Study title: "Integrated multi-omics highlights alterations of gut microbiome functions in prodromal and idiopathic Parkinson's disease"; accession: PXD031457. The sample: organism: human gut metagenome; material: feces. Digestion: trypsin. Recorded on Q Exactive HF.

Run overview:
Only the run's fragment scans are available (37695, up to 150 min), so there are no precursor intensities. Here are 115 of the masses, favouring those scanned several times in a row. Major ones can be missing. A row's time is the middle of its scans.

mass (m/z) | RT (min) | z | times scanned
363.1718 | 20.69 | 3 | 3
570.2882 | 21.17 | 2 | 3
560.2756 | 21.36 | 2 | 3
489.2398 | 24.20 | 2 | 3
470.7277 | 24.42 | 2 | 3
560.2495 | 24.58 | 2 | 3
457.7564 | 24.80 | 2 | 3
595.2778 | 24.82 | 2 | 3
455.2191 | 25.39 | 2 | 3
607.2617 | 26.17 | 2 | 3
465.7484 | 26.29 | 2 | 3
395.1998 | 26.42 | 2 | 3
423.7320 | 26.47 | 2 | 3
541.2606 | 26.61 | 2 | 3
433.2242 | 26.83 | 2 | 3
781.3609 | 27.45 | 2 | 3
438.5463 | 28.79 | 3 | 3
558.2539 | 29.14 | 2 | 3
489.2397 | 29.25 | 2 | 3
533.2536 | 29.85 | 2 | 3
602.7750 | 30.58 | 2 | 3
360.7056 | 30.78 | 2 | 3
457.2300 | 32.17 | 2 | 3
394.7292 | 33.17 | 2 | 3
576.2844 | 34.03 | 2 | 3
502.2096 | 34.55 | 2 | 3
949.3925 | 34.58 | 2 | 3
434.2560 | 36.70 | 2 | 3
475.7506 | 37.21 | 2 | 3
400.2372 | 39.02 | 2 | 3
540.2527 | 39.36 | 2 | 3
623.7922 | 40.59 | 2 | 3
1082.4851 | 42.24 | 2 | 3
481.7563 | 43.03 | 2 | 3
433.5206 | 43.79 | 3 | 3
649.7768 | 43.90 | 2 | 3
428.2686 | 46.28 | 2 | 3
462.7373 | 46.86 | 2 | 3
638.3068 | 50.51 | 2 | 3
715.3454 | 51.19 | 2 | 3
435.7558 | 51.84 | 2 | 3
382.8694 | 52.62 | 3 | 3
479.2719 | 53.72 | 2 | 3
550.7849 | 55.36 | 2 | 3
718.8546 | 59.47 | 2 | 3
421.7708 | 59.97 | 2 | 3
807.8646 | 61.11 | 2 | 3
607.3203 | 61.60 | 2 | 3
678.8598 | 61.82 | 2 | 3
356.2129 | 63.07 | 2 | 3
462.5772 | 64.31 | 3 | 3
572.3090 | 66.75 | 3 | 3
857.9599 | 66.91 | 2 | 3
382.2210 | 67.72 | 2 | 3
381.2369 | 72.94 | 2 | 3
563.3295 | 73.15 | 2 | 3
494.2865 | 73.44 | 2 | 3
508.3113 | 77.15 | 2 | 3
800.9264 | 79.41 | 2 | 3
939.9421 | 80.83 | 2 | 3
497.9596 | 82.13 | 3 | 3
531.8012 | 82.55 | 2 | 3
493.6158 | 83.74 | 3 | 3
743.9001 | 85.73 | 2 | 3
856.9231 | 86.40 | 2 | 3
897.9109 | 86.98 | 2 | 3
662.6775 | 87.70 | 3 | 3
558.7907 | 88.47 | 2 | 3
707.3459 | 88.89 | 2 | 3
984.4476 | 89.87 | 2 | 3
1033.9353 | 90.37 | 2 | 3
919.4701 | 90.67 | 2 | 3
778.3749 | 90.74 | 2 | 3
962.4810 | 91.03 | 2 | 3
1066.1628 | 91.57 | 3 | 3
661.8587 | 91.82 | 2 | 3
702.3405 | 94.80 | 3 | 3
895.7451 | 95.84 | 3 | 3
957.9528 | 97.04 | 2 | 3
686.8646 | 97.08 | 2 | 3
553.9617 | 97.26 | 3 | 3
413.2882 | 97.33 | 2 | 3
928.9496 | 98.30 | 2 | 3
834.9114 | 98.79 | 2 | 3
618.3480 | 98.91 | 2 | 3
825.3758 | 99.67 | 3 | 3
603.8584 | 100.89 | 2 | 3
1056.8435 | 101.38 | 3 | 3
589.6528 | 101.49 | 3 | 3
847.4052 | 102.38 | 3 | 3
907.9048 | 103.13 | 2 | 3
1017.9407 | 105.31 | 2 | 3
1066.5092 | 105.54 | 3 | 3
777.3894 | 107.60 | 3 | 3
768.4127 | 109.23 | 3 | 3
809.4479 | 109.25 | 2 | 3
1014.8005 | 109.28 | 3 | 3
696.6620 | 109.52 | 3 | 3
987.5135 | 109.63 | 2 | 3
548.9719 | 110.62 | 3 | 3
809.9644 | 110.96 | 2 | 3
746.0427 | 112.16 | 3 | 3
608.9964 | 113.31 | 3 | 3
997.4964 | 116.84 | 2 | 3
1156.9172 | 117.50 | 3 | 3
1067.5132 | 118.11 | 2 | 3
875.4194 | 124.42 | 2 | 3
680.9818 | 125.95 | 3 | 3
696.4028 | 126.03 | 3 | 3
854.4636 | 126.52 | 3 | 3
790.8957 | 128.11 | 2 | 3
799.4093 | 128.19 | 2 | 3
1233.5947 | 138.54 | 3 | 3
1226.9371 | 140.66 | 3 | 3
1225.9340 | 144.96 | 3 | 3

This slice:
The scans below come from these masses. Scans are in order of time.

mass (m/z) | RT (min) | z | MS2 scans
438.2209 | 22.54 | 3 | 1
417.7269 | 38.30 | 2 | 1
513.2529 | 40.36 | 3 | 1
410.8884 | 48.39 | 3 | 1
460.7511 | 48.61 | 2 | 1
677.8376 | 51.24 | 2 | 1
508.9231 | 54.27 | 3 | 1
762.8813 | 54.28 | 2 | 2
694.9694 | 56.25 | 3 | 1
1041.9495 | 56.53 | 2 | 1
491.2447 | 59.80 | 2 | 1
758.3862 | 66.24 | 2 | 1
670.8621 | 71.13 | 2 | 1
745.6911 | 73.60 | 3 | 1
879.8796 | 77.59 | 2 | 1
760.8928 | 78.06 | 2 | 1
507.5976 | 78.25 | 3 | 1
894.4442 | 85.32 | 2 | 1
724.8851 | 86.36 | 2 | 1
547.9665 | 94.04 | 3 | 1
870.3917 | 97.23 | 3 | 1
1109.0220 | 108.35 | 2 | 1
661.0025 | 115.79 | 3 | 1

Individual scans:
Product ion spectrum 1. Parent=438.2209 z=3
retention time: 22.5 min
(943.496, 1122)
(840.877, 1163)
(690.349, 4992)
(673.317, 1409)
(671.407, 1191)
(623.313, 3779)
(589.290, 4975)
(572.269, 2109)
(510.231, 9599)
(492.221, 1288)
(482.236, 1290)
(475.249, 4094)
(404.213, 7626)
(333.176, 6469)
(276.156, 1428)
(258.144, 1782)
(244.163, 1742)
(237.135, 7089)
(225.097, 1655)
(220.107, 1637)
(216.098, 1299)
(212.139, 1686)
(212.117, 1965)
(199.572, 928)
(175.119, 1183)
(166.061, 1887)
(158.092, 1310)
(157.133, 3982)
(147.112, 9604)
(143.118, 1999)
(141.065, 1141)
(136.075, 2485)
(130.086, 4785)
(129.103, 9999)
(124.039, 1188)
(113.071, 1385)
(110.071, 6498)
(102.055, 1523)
Potential peptides:
  VHSGEITNAAGEK (99%)
Ions assigned:
147.11: y1
276.16: y2
333.18: y3
404.21: y4
475.25: y5
589.29: y6
690.35: y7
237.14: b2
510.23: b5
623.31: b6
129.10: y1-H2O
130.09: y1-NH3
258.14: y2-H2O
572.27: y6-NH3
673.32: y7-NH3
492.22: b5-H2O
482.24: b10-NH3 2+
216.10: internal-TN
225.10: internal-HS
102.06: Imm-E
110.07: Imm-H

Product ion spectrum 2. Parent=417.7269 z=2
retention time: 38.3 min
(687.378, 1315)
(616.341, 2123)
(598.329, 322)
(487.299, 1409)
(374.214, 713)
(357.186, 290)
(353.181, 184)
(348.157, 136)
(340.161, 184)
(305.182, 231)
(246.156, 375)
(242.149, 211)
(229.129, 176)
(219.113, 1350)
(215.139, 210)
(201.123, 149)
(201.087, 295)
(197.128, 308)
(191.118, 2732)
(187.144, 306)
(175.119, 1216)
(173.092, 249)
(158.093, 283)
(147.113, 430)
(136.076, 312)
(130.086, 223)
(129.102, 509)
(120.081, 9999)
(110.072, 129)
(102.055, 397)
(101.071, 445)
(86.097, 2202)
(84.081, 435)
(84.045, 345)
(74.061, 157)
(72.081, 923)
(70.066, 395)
Potential peptides: none found

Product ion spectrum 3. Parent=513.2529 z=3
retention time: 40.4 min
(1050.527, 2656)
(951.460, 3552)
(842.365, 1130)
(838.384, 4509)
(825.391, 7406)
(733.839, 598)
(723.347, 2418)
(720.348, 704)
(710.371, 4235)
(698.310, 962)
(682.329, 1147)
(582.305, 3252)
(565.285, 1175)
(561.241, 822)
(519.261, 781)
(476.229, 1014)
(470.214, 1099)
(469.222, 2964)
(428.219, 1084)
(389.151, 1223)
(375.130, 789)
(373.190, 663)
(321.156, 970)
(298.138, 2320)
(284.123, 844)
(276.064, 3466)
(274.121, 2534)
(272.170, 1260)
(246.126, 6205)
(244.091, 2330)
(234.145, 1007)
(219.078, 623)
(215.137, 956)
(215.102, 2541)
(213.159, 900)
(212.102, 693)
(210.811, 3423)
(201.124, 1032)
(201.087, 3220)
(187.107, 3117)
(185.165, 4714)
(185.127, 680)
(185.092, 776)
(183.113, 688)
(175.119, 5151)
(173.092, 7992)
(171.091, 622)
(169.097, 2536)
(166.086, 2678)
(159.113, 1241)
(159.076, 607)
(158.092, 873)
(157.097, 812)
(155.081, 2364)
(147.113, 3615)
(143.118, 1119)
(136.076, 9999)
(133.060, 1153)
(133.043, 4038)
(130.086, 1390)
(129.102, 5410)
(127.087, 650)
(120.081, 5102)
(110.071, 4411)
Potential peptides:
  VDC(+57.02)IVIDSAHGHSK (99%)
Ions assigned:
147.11: y1
234.15: y2
428.22: y4
565.29: y5
723.35: y7
838.38: y8
951.46: y9
476.23: y9 2+
1050.53: y10
582.31: y11 2+
215.10: b2
375.13: b3
129.10: y1-H2O
130.09: y1-NH3
470.21: b4-H2O
187.11: a2
373.19: internal-C(+57.02)IV
110.07: Imm-H
133.04: Imm-C(cam)

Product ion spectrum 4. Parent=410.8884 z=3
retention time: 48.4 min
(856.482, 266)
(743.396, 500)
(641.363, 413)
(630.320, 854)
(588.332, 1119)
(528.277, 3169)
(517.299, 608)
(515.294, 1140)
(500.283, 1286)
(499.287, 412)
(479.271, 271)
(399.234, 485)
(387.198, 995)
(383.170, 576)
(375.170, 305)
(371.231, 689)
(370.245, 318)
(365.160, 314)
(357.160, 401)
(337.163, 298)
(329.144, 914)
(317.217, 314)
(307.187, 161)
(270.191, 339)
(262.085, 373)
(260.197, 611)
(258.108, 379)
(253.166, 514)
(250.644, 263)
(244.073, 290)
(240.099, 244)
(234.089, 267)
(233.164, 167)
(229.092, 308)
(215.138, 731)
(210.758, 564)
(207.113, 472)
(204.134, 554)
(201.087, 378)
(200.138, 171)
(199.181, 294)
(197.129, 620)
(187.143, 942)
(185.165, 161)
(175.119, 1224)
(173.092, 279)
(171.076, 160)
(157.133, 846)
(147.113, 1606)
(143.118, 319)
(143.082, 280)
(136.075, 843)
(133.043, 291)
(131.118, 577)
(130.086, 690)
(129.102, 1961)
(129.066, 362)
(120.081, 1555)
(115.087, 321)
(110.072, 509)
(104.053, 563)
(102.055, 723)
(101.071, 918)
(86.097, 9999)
Potential peptides:
  LC(+57.02)TLLDKPDR (95%)
Ions assigned:
175.12: y1
387.20: y3
515.29: y4
630.32: y5
856.48: y7
479.27: y8 2+
375.17: b3
357.16: b3-H2O
86.10: Imm-L/I
133.04: Imm-C(cam)

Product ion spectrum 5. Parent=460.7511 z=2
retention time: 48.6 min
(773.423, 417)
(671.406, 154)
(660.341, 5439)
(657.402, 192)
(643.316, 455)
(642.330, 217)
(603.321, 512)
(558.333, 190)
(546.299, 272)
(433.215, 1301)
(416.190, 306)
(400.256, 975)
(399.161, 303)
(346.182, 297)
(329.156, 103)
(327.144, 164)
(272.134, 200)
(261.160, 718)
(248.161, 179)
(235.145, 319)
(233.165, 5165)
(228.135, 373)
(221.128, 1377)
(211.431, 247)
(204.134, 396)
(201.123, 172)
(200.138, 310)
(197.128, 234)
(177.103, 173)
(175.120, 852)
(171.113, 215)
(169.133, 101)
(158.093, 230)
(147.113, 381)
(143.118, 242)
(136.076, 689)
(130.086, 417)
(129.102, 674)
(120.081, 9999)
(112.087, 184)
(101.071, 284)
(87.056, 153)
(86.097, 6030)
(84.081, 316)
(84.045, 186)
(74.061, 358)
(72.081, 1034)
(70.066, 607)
Potential peptides:
  FLGGISGNR (99%)
Ions assigned:
175.12: y1
346.18: y3
433.22: y4
546.30: y5
603.32: y6
660.34: y7
773.42: y8
261.16: b2
158.09: y1-NH3
272.13: y2-NH3
329.16: y3-NH3
416.19: y4-NH3
642.33: y7-H2O
643.32: y7-NH3
233.17: a2
143.12: internal-LG-CO
171.11: internal-LG
201.12: internal-IS
228.14: internal-LGG
86.10: Imm-L/I
87.06: Imm-N
112.09: Imm-R-NH3
120.08: Imm-F

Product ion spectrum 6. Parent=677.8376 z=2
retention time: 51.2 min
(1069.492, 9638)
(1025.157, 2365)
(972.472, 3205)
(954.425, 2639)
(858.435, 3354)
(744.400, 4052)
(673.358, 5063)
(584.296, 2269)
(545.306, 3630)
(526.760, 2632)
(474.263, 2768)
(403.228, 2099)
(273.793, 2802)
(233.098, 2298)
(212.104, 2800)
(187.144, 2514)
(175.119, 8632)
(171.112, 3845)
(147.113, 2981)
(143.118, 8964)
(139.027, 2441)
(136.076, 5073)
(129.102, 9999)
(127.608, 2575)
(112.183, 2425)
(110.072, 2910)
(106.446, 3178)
Potential peptides:
  GLDPNNAQAAIDR (99%)
Ions assigned:
175.12: y1
403.23: y3
474.26: y4
545.31: y5
673.36: y6
744.40: y7
858.44: y8
972.47: y9
171.11: b2
526.76: y10-NH3 2+
143.12: a2
212.10: internal-PN

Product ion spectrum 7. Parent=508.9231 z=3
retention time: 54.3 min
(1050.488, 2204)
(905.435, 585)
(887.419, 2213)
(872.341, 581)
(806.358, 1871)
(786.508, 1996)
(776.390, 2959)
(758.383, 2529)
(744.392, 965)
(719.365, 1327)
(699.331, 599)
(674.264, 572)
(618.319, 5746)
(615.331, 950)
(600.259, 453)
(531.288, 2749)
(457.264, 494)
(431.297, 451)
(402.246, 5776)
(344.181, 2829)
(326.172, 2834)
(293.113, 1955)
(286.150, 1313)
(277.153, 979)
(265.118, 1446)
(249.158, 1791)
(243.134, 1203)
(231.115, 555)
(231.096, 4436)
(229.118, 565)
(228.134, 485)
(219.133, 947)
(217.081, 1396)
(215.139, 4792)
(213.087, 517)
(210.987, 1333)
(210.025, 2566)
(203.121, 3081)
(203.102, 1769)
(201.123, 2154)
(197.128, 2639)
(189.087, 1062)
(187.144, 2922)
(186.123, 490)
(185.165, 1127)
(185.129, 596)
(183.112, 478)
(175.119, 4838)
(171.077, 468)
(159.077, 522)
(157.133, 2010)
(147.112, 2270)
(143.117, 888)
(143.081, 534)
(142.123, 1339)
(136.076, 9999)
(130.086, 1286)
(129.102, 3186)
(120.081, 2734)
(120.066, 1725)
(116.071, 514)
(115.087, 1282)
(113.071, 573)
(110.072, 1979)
Potential peptides:
  ITEIYEGTSEVQR (99%)
Ions assigned:
175.12: y1
402.25: y3
531.29: y4
618.32: y5
719.37: y6
776.39: y7
905.44: y8
215.14: b2
344.18: b3
457.26: b4
286.15: y2-NH3
758.38: y7-H2O
887.42: y8-H2O
1050.49: y9-H2O
197.13: b2-H2O
326.17: b3-H2O
187.14: a2
159.08: internal-GT
171.08: internal-TS-H2O
189.09: internal-TS
201.12: internal-EV-CO
203.10: internal-TE-CO
213.09: internal-TE-H2O
217.08: internal-SE
228.13: internal-VQ
229.12: internal-EV
231.10: internal-TE
243.13: internal-EI
249.16: internal-IY-CO
265.12: internal-YE-CO
277.15: internal-IY
293.11: internal-YE
136.08: Imm-Y

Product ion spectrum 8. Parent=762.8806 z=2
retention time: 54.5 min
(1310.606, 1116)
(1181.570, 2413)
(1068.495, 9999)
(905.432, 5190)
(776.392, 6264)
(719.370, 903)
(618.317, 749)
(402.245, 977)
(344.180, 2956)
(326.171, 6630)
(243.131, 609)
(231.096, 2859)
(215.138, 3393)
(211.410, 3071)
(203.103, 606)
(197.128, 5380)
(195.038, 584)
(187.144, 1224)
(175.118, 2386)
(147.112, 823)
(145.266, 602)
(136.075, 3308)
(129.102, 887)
Same neutral mass as scan 7, at another charge and at about the same time. Shared peaks include that scan's b2, b3, y1, y3, y5, y6, y7 and y8.
Potential peptides:
  ITEIYEGTSEVQR (99%)
Ions assigned:
175.12: y1
402.25: y3
618.32: y5
719.37: y6
776.39: y7
905.43: y8
1068.50: y9
1181.57: y10
1310.61: y11
215.14: b2
344.18: b3
197.13: b2-H2O
326.17: b3-H2O
187.14: a2
203.10: internal-TE-CO
231.10: internal-TE
243.13: internal-EI
136.08: Imm-Y

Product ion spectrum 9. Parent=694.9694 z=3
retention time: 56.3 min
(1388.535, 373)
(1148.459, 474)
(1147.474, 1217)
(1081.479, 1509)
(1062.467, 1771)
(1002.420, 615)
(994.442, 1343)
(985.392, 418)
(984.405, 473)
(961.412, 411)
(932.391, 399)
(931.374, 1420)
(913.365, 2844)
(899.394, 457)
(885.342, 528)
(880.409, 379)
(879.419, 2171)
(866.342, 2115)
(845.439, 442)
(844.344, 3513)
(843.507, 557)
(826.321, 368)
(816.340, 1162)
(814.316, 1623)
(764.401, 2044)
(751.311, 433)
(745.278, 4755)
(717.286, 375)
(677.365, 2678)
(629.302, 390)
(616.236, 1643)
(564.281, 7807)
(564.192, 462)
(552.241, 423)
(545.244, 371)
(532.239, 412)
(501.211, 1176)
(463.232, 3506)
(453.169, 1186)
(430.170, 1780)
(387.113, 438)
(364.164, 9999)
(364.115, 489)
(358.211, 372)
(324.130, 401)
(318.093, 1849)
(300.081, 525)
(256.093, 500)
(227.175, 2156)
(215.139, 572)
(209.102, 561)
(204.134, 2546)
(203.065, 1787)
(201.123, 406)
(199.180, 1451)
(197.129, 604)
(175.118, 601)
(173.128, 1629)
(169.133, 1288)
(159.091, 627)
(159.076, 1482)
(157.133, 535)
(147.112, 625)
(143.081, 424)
Potential peptides:
  YEHADEVSASDDSITVC(+57.02)GK (99%)
Ions assigned:
147.11: y1
204.13: y2
364.16: y3
463.23: y4
564.28: y5
677.37: y6
764.40: y7
879.42: y8
994.44: y9
1081.48: y10
430.17: b3
501.21: b4
616.24: b5
745.28: b6
844.34: b7
931.37: b8
1002.42: b9
532.24: y10-H2O 2+
913.37: b8-H2O
984.41: b9-H2O
1388.54: b13-H2O
751.31: b14-H2O 2+
717.29: a6
159.08: internal-SA
173.13: internal-SI-CO
197.13: internal-IT-H2O
201.12: internal-SI
203.07: internal-SD
209.10: internal-HA
215.14: internal-IT
300.08: internal-SDD-H2O
318.09: internal-SDD
324.13: internal-HAD
453.17: internal-EHAD

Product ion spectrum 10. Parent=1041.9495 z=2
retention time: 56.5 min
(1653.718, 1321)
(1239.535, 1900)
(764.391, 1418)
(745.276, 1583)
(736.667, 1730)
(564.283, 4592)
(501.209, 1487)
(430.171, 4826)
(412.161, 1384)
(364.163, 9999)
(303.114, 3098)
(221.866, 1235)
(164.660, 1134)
The same neutral mass as scan 9, at another charge and at about the same time. Shared peaks include scan 9's b3, b4, b6, y3, y5 and y7.
Potential peptides:
  YEHADEVSASDDSITVC(+57.02)GK (90%)
Ions assigned:
364.16: y3
564.28: y5
764.39: y7
1239.54: y12
1653.72: y16
430.17: b3
501.21: b4
745.28: b6
412.16: b3-H2O

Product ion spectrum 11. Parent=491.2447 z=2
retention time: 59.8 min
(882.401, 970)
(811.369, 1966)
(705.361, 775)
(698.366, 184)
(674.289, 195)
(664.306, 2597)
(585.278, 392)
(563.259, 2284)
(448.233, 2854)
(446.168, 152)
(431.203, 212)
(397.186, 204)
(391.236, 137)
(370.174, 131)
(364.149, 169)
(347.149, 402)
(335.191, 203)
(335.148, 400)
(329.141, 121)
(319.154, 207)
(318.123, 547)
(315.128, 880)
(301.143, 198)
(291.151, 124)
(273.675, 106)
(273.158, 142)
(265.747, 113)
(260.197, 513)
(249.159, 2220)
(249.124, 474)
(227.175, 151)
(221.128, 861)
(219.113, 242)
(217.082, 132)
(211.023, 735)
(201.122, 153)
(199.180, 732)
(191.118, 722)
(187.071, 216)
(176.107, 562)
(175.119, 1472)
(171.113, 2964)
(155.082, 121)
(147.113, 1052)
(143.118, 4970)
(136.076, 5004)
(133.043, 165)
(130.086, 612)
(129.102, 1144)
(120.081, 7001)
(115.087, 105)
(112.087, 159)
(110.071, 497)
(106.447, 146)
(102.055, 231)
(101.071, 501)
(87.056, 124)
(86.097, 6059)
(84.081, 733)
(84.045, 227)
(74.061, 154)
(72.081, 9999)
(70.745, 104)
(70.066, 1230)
Potential peptides:
  VAFTDLC(+57.02)R (99%)
Ions assigned:
175.12: y1
335.15: y2
448.23: y3
563.26: y4
664.31: y5
811.37: y6
882.40: y7
171.11: b2
318.12: y2-NH3
431.20: y3-NH3
397.19: y6-H2O 2+
143.12: a2
191.12: internal-AF-CO
217.08: internal-TD
219.11: internal-AF
221.13: internal-FT-CO
249.12: internal-FT
364.15: internal-FTD
72.08: Imm-V
74.06: Imm-T
86.10: Imm-L/I
112.09: Imm-R-NH3
120.08: Imm-F
133.04: Imm-C(cam)

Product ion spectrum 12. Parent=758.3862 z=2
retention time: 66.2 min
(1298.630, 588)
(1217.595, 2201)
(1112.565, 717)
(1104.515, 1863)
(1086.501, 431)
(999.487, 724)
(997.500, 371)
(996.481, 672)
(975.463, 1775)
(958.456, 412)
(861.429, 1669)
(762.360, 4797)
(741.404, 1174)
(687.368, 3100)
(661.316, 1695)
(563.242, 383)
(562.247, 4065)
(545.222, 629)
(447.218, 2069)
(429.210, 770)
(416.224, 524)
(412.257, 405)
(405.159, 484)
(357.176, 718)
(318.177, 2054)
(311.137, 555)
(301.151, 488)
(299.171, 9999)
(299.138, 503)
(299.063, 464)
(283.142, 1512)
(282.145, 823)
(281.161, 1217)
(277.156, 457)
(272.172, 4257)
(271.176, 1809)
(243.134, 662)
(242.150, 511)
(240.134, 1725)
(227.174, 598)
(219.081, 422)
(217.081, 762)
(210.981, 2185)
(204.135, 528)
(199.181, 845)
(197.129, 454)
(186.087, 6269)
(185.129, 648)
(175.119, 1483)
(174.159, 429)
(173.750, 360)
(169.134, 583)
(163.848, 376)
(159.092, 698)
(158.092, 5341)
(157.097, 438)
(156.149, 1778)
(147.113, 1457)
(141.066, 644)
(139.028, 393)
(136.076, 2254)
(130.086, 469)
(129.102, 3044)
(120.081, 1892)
Potential peptides:
  NALLENVTVDENGK (99%)
Ions assigned:
147.11: y1
204.14: y2
318.18: y3
447.22: y4
562.25: y5
661.32: y6
762.36: y7
861.43: y8
975.46: y9
1104.52: y10
1217.60: y11
186.09: b2
299.17: b3
412.26: b4
129.10: y1-H2O
130.09: y1-NH3
301.15: y3-NH3
429.21: y4-H2O
545.22: y5-NH3
958.46: y9-NH3
1086.50: y10-H2O
281.16: b3-H2O
282.15: b3-NH3
158.09: a2
271.18: a3
185.13: internal-AL
199.18: internal-LL-CO
227.17: internal-LL
243.13: internal-LE
357.18: internal-LEN

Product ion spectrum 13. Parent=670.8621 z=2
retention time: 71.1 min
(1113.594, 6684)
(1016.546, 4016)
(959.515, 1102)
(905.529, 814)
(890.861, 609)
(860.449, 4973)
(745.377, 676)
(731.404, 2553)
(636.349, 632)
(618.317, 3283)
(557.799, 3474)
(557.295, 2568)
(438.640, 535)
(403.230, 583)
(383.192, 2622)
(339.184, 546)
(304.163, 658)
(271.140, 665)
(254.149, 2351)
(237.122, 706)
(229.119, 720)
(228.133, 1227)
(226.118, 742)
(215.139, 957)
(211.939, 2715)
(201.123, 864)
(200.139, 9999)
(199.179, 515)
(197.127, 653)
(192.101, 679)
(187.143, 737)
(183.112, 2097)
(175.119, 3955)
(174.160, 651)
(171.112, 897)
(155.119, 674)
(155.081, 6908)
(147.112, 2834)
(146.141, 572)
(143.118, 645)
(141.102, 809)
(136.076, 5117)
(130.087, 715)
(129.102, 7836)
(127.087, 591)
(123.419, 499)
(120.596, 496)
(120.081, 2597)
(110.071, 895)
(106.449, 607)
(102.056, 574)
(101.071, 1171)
Potential peptides:
  NIPGVEITNVER (99%)
Ions assigned:
175.12: y1
304.16: y2
403.23: y3
618.32: y5
731.40: y6
860.45: y7
959.52: y8
1016.55: y9
1113.59: y10
557.30: y10 2+
228.13: b2
200.14: a2
127.09: internal-PG-CO
155.08: internal-PG
187.14: internal-IT-CO
197.13: internal-IT-H2O
201.12: internal-VE-CO
215.14: internal-IT
229.12: internal-VE
254.15: internal-PGV
383.19: internal-PGVE
102.06: Imm-E
557.80: y10 2+ M+1

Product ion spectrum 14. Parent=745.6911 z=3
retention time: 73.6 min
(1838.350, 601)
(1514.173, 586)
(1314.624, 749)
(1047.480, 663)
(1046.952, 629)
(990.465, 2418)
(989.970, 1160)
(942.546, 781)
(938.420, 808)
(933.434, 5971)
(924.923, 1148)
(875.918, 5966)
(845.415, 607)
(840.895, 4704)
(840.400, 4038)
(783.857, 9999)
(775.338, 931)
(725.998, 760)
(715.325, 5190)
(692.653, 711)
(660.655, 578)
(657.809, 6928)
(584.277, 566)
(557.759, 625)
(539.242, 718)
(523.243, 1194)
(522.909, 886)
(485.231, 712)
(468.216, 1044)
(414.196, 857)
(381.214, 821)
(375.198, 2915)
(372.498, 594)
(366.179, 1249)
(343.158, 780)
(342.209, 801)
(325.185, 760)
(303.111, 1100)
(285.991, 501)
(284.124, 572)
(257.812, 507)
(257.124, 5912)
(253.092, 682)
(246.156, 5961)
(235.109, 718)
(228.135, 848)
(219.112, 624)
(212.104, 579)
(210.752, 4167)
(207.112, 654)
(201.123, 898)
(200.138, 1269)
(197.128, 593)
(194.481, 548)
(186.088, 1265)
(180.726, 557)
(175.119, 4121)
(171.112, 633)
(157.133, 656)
Potential peptides:
  AANLDAIHDTVHEMARDEAR (98%)
Ions assigned:
175.12: y1
246.16: y2
375.20: y3
557.76: y9 2+
1314.62: y11
657.81: y11 2+
715.33: y12 2+
783.86: y13 2+
840.40: y14 2+
875.92: y15 2+
933.43: y16 2+
989.97: y17 2+
257.12: b3
485.23: b5
775.34: y13-NH3 2+
924.92: y16-NH3 2+
539.24: b6-NH3
186.09: internal-AN
200.14: internal-NL-CO
201.12: internal-TV
228.14: internal-NL
253.09: internal-HD
343.16: internal-NLD
366.18: internal-IHD
414.20: internal-ANLD
840.90: y14 2+ M+1
990.47: y17 2+ M+1

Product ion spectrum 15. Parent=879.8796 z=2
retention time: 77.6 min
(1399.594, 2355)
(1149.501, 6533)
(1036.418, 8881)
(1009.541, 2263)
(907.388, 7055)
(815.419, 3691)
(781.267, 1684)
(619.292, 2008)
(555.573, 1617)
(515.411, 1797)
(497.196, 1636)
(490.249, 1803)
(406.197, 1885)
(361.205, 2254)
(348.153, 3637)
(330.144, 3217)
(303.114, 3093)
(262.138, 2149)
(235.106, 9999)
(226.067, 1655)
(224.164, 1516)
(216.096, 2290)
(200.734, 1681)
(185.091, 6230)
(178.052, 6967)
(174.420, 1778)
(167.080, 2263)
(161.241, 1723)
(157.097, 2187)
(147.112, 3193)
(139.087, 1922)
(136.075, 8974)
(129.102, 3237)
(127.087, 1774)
Potential peptides:
  DFPSYLEC(+57.02)QEEVDK (99%)
Ions assigned:
147.11: y1
262.14: y2
361.21: y3
490.25: y4
619.29: y5
907.39: y7
1036.42: y8
1149.50: y9
1399.59: y11
129.10: y1-H2O
235.11: a2
157.10: internal-PS-CO
167.08: internal-PS-H2O
185.09: internal-PS
330.14: internal-PSY-H2O
348.15: internal-PSY
406.20: internal-YLE
136.08: Imm-Y

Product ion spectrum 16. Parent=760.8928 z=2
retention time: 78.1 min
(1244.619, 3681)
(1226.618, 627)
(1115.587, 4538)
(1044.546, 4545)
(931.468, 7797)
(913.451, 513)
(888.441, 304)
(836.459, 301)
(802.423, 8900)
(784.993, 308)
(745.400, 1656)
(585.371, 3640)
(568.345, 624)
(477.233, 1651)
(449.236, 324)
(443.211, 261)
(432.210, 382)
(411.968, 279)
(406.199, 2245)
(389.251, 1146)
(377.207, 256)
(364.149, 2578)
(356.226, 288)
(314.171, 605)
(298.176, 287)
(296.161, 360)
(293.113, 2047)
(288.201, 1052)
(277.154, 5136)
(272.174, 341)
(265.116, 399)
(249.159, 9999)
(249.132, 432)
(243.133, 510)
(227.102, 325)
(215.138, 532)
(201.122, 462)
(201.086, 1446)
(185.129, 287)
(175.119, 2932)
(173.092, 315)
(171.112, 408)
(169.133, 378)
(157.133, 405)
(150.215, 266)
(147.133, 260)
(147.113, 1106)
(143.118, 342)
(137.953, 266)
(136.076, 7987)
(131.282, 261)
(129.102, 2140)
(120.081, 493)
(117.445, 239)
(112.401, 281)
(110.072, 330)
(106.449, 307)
Potential peptides:
  LYEALEGC(+57.02)PVTIR (99%)
Ions assigned:
175.12: y1
288.20: y2
389.25: y3
585.37: y5
745.40: y6
802.42: y7
931.47: y8
1044.55: y9
1115.59: y10
1244.62: y11
277.15: b2
406.20: b3
477.23: b4
568.35: y5-NH3
913.45: y8-H2O
1226.62: y11-H2O
249.16: a2
449.24: a4
157.13: internal-AL-CO
173.09: internal-EA-CO
185.13: internal-AL
201.09: internal-EA
201.12: internal-VT
215.14: internal-TI
243.13: internal-LE
265.12: internal-YE-CO
293.11: internal-YE
296.16: internal-EAL-H2O
298.18: internal-PVT
314.17: internal-EAL
364.15: internal-YEA
443.21: internal-EALE
136.08: Imm-Y

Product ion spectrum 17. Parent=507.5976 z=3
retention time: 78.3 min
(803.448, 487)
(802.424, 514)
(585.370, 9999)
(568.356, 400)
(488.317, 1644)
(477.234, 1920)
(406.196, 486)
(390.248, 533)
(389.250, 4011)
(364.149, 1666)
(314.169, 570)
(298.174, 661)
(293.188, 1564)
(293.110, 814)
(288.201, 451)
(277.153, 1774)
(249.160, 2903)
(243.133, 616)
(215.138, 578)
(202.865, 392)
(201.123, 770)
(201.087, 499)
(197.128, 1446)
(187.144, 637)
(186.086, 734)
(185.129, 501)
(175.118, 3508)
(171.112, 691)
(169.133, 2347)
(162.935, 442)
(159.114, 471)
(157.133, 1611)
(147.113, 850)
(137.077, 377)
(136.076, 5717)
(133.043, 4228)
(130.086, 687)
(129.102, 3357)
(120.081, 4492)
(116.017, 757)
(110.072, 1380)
The same neutral mass as scan 16, in a different charge state and at about the same time. Recurring here: that scan's b2, b3, b4, y1, y2, y3, y5 and y7.
Potential peptides:
  LYEALEGC(+57.02)PVTIR (99%)
Ions assigned:
175.12: y1
288.20: y2
389.25: y3
488.32: y4
585.37: y5
293.19: y5 2+
802.42: y7
277.15: b2
406.20: b3
477.23: b4
249.16: a2
157.13: internal-AL-CO
169.13: internal-PV-CO
185.13: internal-AL
187.14: internal-TI-CO
197.13: internal-PV
201.09: internal-EA
201.12: internal-VT
215.14: internal-TI
243.13: internal-LE
293.11: internal-YE
298.17: internal-PVT
314.17: internal-EAL
364.15: internal-YEA
133.04: Imm-C(cam)
136.08: Imm-Y
137.08: Imm-Y M+1

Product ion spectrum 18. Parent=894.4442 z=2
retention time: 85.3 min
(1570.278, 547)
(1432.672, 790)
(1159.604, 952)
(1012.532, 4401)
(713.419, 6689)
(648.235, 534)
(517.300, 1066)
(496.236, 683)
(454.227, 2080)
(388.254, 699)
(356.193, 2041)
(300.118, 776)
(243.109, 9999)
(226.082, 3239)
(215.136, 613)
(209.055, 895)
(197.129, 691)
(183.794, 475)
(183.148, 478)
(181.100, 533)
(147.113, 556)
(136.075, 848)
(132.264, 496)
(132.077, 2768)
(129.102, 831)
Potential peptides:
  NQLGTDFPSDPVEQLK (99%)
Ions assigned:
147.11: y1
388.25: y3
517.30: y4
713.42: y6
1012.53: y9
1159.60: y10
243.11: b2
356.19: b3
129.10: y1-H2O
226.08: b2-NH3
197.13: internal-PV
300.12: internal-PSD
454.23: internal-PVEQ
496.24: internal-PSDPV

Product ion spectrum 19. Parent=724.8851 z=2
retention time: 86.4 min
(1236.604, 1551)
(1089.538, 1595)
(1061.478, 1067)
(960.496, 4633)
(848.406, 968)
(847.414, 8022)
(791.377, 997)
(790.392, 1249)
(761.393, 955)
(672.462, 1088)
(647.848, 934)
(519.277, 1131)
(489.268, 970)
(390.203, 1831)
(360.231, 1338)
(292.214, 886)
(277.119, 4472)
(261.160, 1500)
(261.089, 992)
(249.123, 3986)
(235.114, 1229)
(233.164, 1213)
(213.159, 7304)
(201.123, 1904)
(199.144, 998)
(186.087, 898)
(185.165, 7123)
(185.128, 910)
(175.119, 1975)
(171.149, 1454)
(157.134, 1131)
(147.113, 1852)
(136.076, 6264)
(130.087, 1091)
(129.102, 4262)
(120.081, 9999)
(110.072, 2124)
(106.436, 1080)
Potential peptides:
  VLFEIGGVDEATAK (99%)
Ions assigned:
147.11: y1
519.28: y5
790.39: y8
847.41: y9
960.50: y10
1089.54: y11
1236.60: y12
213.16: b2
360.23: b3
489.27: b4
129.10: y1-H2O
130.09: y1-NH3
201.12: y2-NH3
185.17: a2
233.16: internal-LF-CO
249.12: internal-FE-CO
261.16: internal-LF
277.12: internal-FE
390.20: internal-LFE
120.08: Imm-F

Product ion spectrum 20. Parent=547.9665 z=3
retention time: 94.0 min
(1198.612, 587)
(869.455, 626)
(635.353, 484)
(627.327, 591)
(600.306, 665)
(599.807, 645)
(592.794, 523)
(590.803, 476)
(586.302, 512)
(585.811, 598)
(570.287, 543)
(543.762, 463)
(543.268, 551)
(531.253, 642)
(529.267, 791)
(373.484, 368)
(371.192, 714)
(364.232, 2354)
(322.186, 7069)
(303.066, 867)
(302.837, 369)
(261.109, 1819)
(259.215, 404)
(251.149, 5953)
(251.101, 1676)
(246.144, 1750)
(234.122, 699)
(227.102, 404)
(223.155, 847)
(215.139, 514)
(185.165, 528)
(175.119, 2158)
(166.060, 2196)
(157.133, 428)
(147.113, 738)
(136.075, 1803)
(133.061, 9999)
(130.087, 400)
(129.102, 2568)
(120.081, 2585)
Potential peptides:
  IHIFDKDSELVVLN (98%)
Ions assigned:
133.06: y1
246.14: y2
251.15: b2
364.23: b3
869.46: b7
543.27: b9 2+
1198.61: b10
599.81: b10 2+
590.80: b10-H2O 2+
223.16: a2
120.08: Imm-F
600.31: b10 2+ M+1

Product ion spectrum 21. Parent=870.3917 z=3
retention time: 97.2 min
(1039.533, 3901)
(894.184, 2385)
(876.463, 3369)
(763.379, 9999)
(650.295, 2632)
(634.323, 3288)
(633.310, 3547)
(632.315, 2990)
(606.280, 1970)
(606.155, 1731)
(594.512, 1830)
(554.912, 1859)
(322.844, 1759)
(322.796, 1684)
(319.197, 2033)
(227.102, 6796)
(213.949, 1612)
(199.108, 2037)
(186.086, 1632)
Potential peptides:
  ANEDYNSGITDPEYYIIDSETAK with an M+1 precursor (90%)
Ions assigned:
319.20: y3
650.30: y6
763.38: y7
876.46: y8
1039.53: y9
186.09: b2
199.11: internal-PE-CO
227.10: internal-PE

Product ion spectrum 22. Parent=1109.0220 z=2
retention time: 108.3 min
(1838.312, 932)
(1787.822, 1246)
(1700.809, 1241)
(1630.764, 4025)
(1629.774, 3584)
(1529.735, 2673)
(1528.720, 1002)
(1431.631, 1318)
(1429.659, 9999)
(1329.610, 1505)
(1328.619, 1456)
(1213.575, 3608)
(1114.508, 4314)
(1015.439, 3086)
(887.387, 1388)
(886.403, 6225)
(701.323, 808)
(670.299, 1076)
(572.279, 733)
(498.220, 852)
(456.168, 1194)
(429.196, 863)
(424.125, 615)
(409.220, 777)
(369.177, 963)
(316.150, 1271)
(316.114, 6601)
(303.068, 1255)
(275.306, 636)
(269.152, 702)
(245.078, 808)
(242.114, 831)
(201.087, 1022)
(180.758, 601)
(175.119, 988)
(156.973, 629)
Potential peptides: not identified

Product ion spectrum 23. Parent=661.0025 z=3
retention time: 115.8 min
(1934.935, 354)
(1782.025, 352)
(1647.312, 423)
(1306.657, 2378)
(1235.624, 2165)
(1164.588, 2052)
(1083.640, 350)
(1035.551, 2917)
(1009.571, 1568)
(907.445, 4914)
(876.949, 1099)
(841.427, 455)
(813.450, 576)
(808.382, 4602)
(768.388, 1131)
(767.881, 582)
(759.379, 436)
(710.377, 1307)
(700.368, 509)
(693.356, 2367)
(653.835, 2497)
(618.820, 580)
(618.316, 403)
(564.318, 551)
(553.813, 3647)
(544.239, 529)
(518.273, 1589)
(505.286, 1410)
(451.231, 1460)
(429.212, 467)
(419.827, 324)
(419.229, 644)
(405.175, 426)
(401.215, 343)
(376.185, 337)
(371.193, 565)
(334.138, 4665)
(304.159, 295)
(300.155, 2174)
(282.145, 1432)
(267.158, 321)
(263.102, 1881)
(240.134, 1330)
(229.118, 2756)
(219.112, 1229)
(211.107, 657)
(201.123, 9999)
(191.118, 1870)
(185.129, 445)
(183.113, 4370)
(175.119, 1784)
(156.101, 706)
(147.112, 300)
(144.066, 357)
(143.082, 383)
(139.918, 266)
Potential peptides:
  EVAFDIAAEKVDE(+14.02)VFER (55%)
Ions assigned:
175.12: y1
304.16: y2
451.23: y3
693.36: y5
808.38: y6
907.45: y7
1035.55: y8
518.27: y8 2+
1164.59: y9
1235.62: y10
618.32: y10 2+
1306.66: y11
653.84: y11 2+
710.38: y12 2+
841.43: y14 2+
876.95: y15 2+
229.12: b2
300.16: b3
759.38: y13-NH3 2+
211.11: b2-H2O
282.15: b3-H2O
429.21: b4-H2O
544.24: b5-H2O
201.12: a2
143.08: internal-AA
185.13: internal-IA
191.12: internal-AF-CO
219.11: internal-AF
263.10: internal-FD
334.14: internal-AFD
371.19: internal-DIAA
376.19: internal-FDI
618.82: y10 2+ M+1

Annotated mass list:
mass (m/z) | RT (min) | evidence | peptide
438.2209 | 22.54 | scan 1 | VHSGEITNAAGEK
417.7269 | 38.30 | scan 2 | unassigned
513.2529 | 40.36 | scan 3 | VDC(+57.02)IVIDSAHGHSK
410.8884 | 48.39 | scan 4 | LC(+57.02)TLLDKPDR
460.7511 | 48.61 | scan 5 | FLGGISGNR
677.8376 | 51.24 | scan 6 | GLDPNNAQAAIDR
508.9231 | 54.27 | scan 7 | ITEIYEGTSEVQR
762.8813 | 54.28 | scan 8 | ITEIYEGTSEVQR
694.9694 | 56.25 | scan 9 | YEHADEVSASDDSITVC(+57.02)GK
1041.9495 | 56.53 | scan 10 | YEHADEVSASDDSITVC(+57.02)GK
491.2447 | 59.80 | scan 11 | VAFTDLC(+57.02)R
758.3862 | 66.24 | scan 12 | NALLENVTVDENGK
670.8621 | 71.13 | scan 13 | NIPGVEITNVER
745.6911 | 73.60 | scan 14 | AANLDAIHDTVHEMARDEAR
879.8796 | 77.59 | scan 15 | DFPSYLEC(+57.02)QEEVDK
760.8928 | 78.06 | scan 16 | LYEALEGC(+57.02)PVTIR
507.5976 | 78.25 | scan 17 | LYEALEGC(+57.02)PVTIR
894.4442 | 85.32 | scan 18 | NQLGTDFPSDPVEQLK
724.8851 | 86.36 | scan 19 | VLFEIGGVDEATAK
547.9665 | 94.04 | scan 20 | IHIFDKDSELVVLN
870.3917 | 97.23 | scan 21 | ANEDYNSGITDPEYYIIDSETAK with an M+1 precursor
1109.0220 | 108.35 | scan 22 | unassigned
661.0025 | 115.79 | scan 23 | EVAFDIAAEKVDE(+14.02)VFER (uncertain)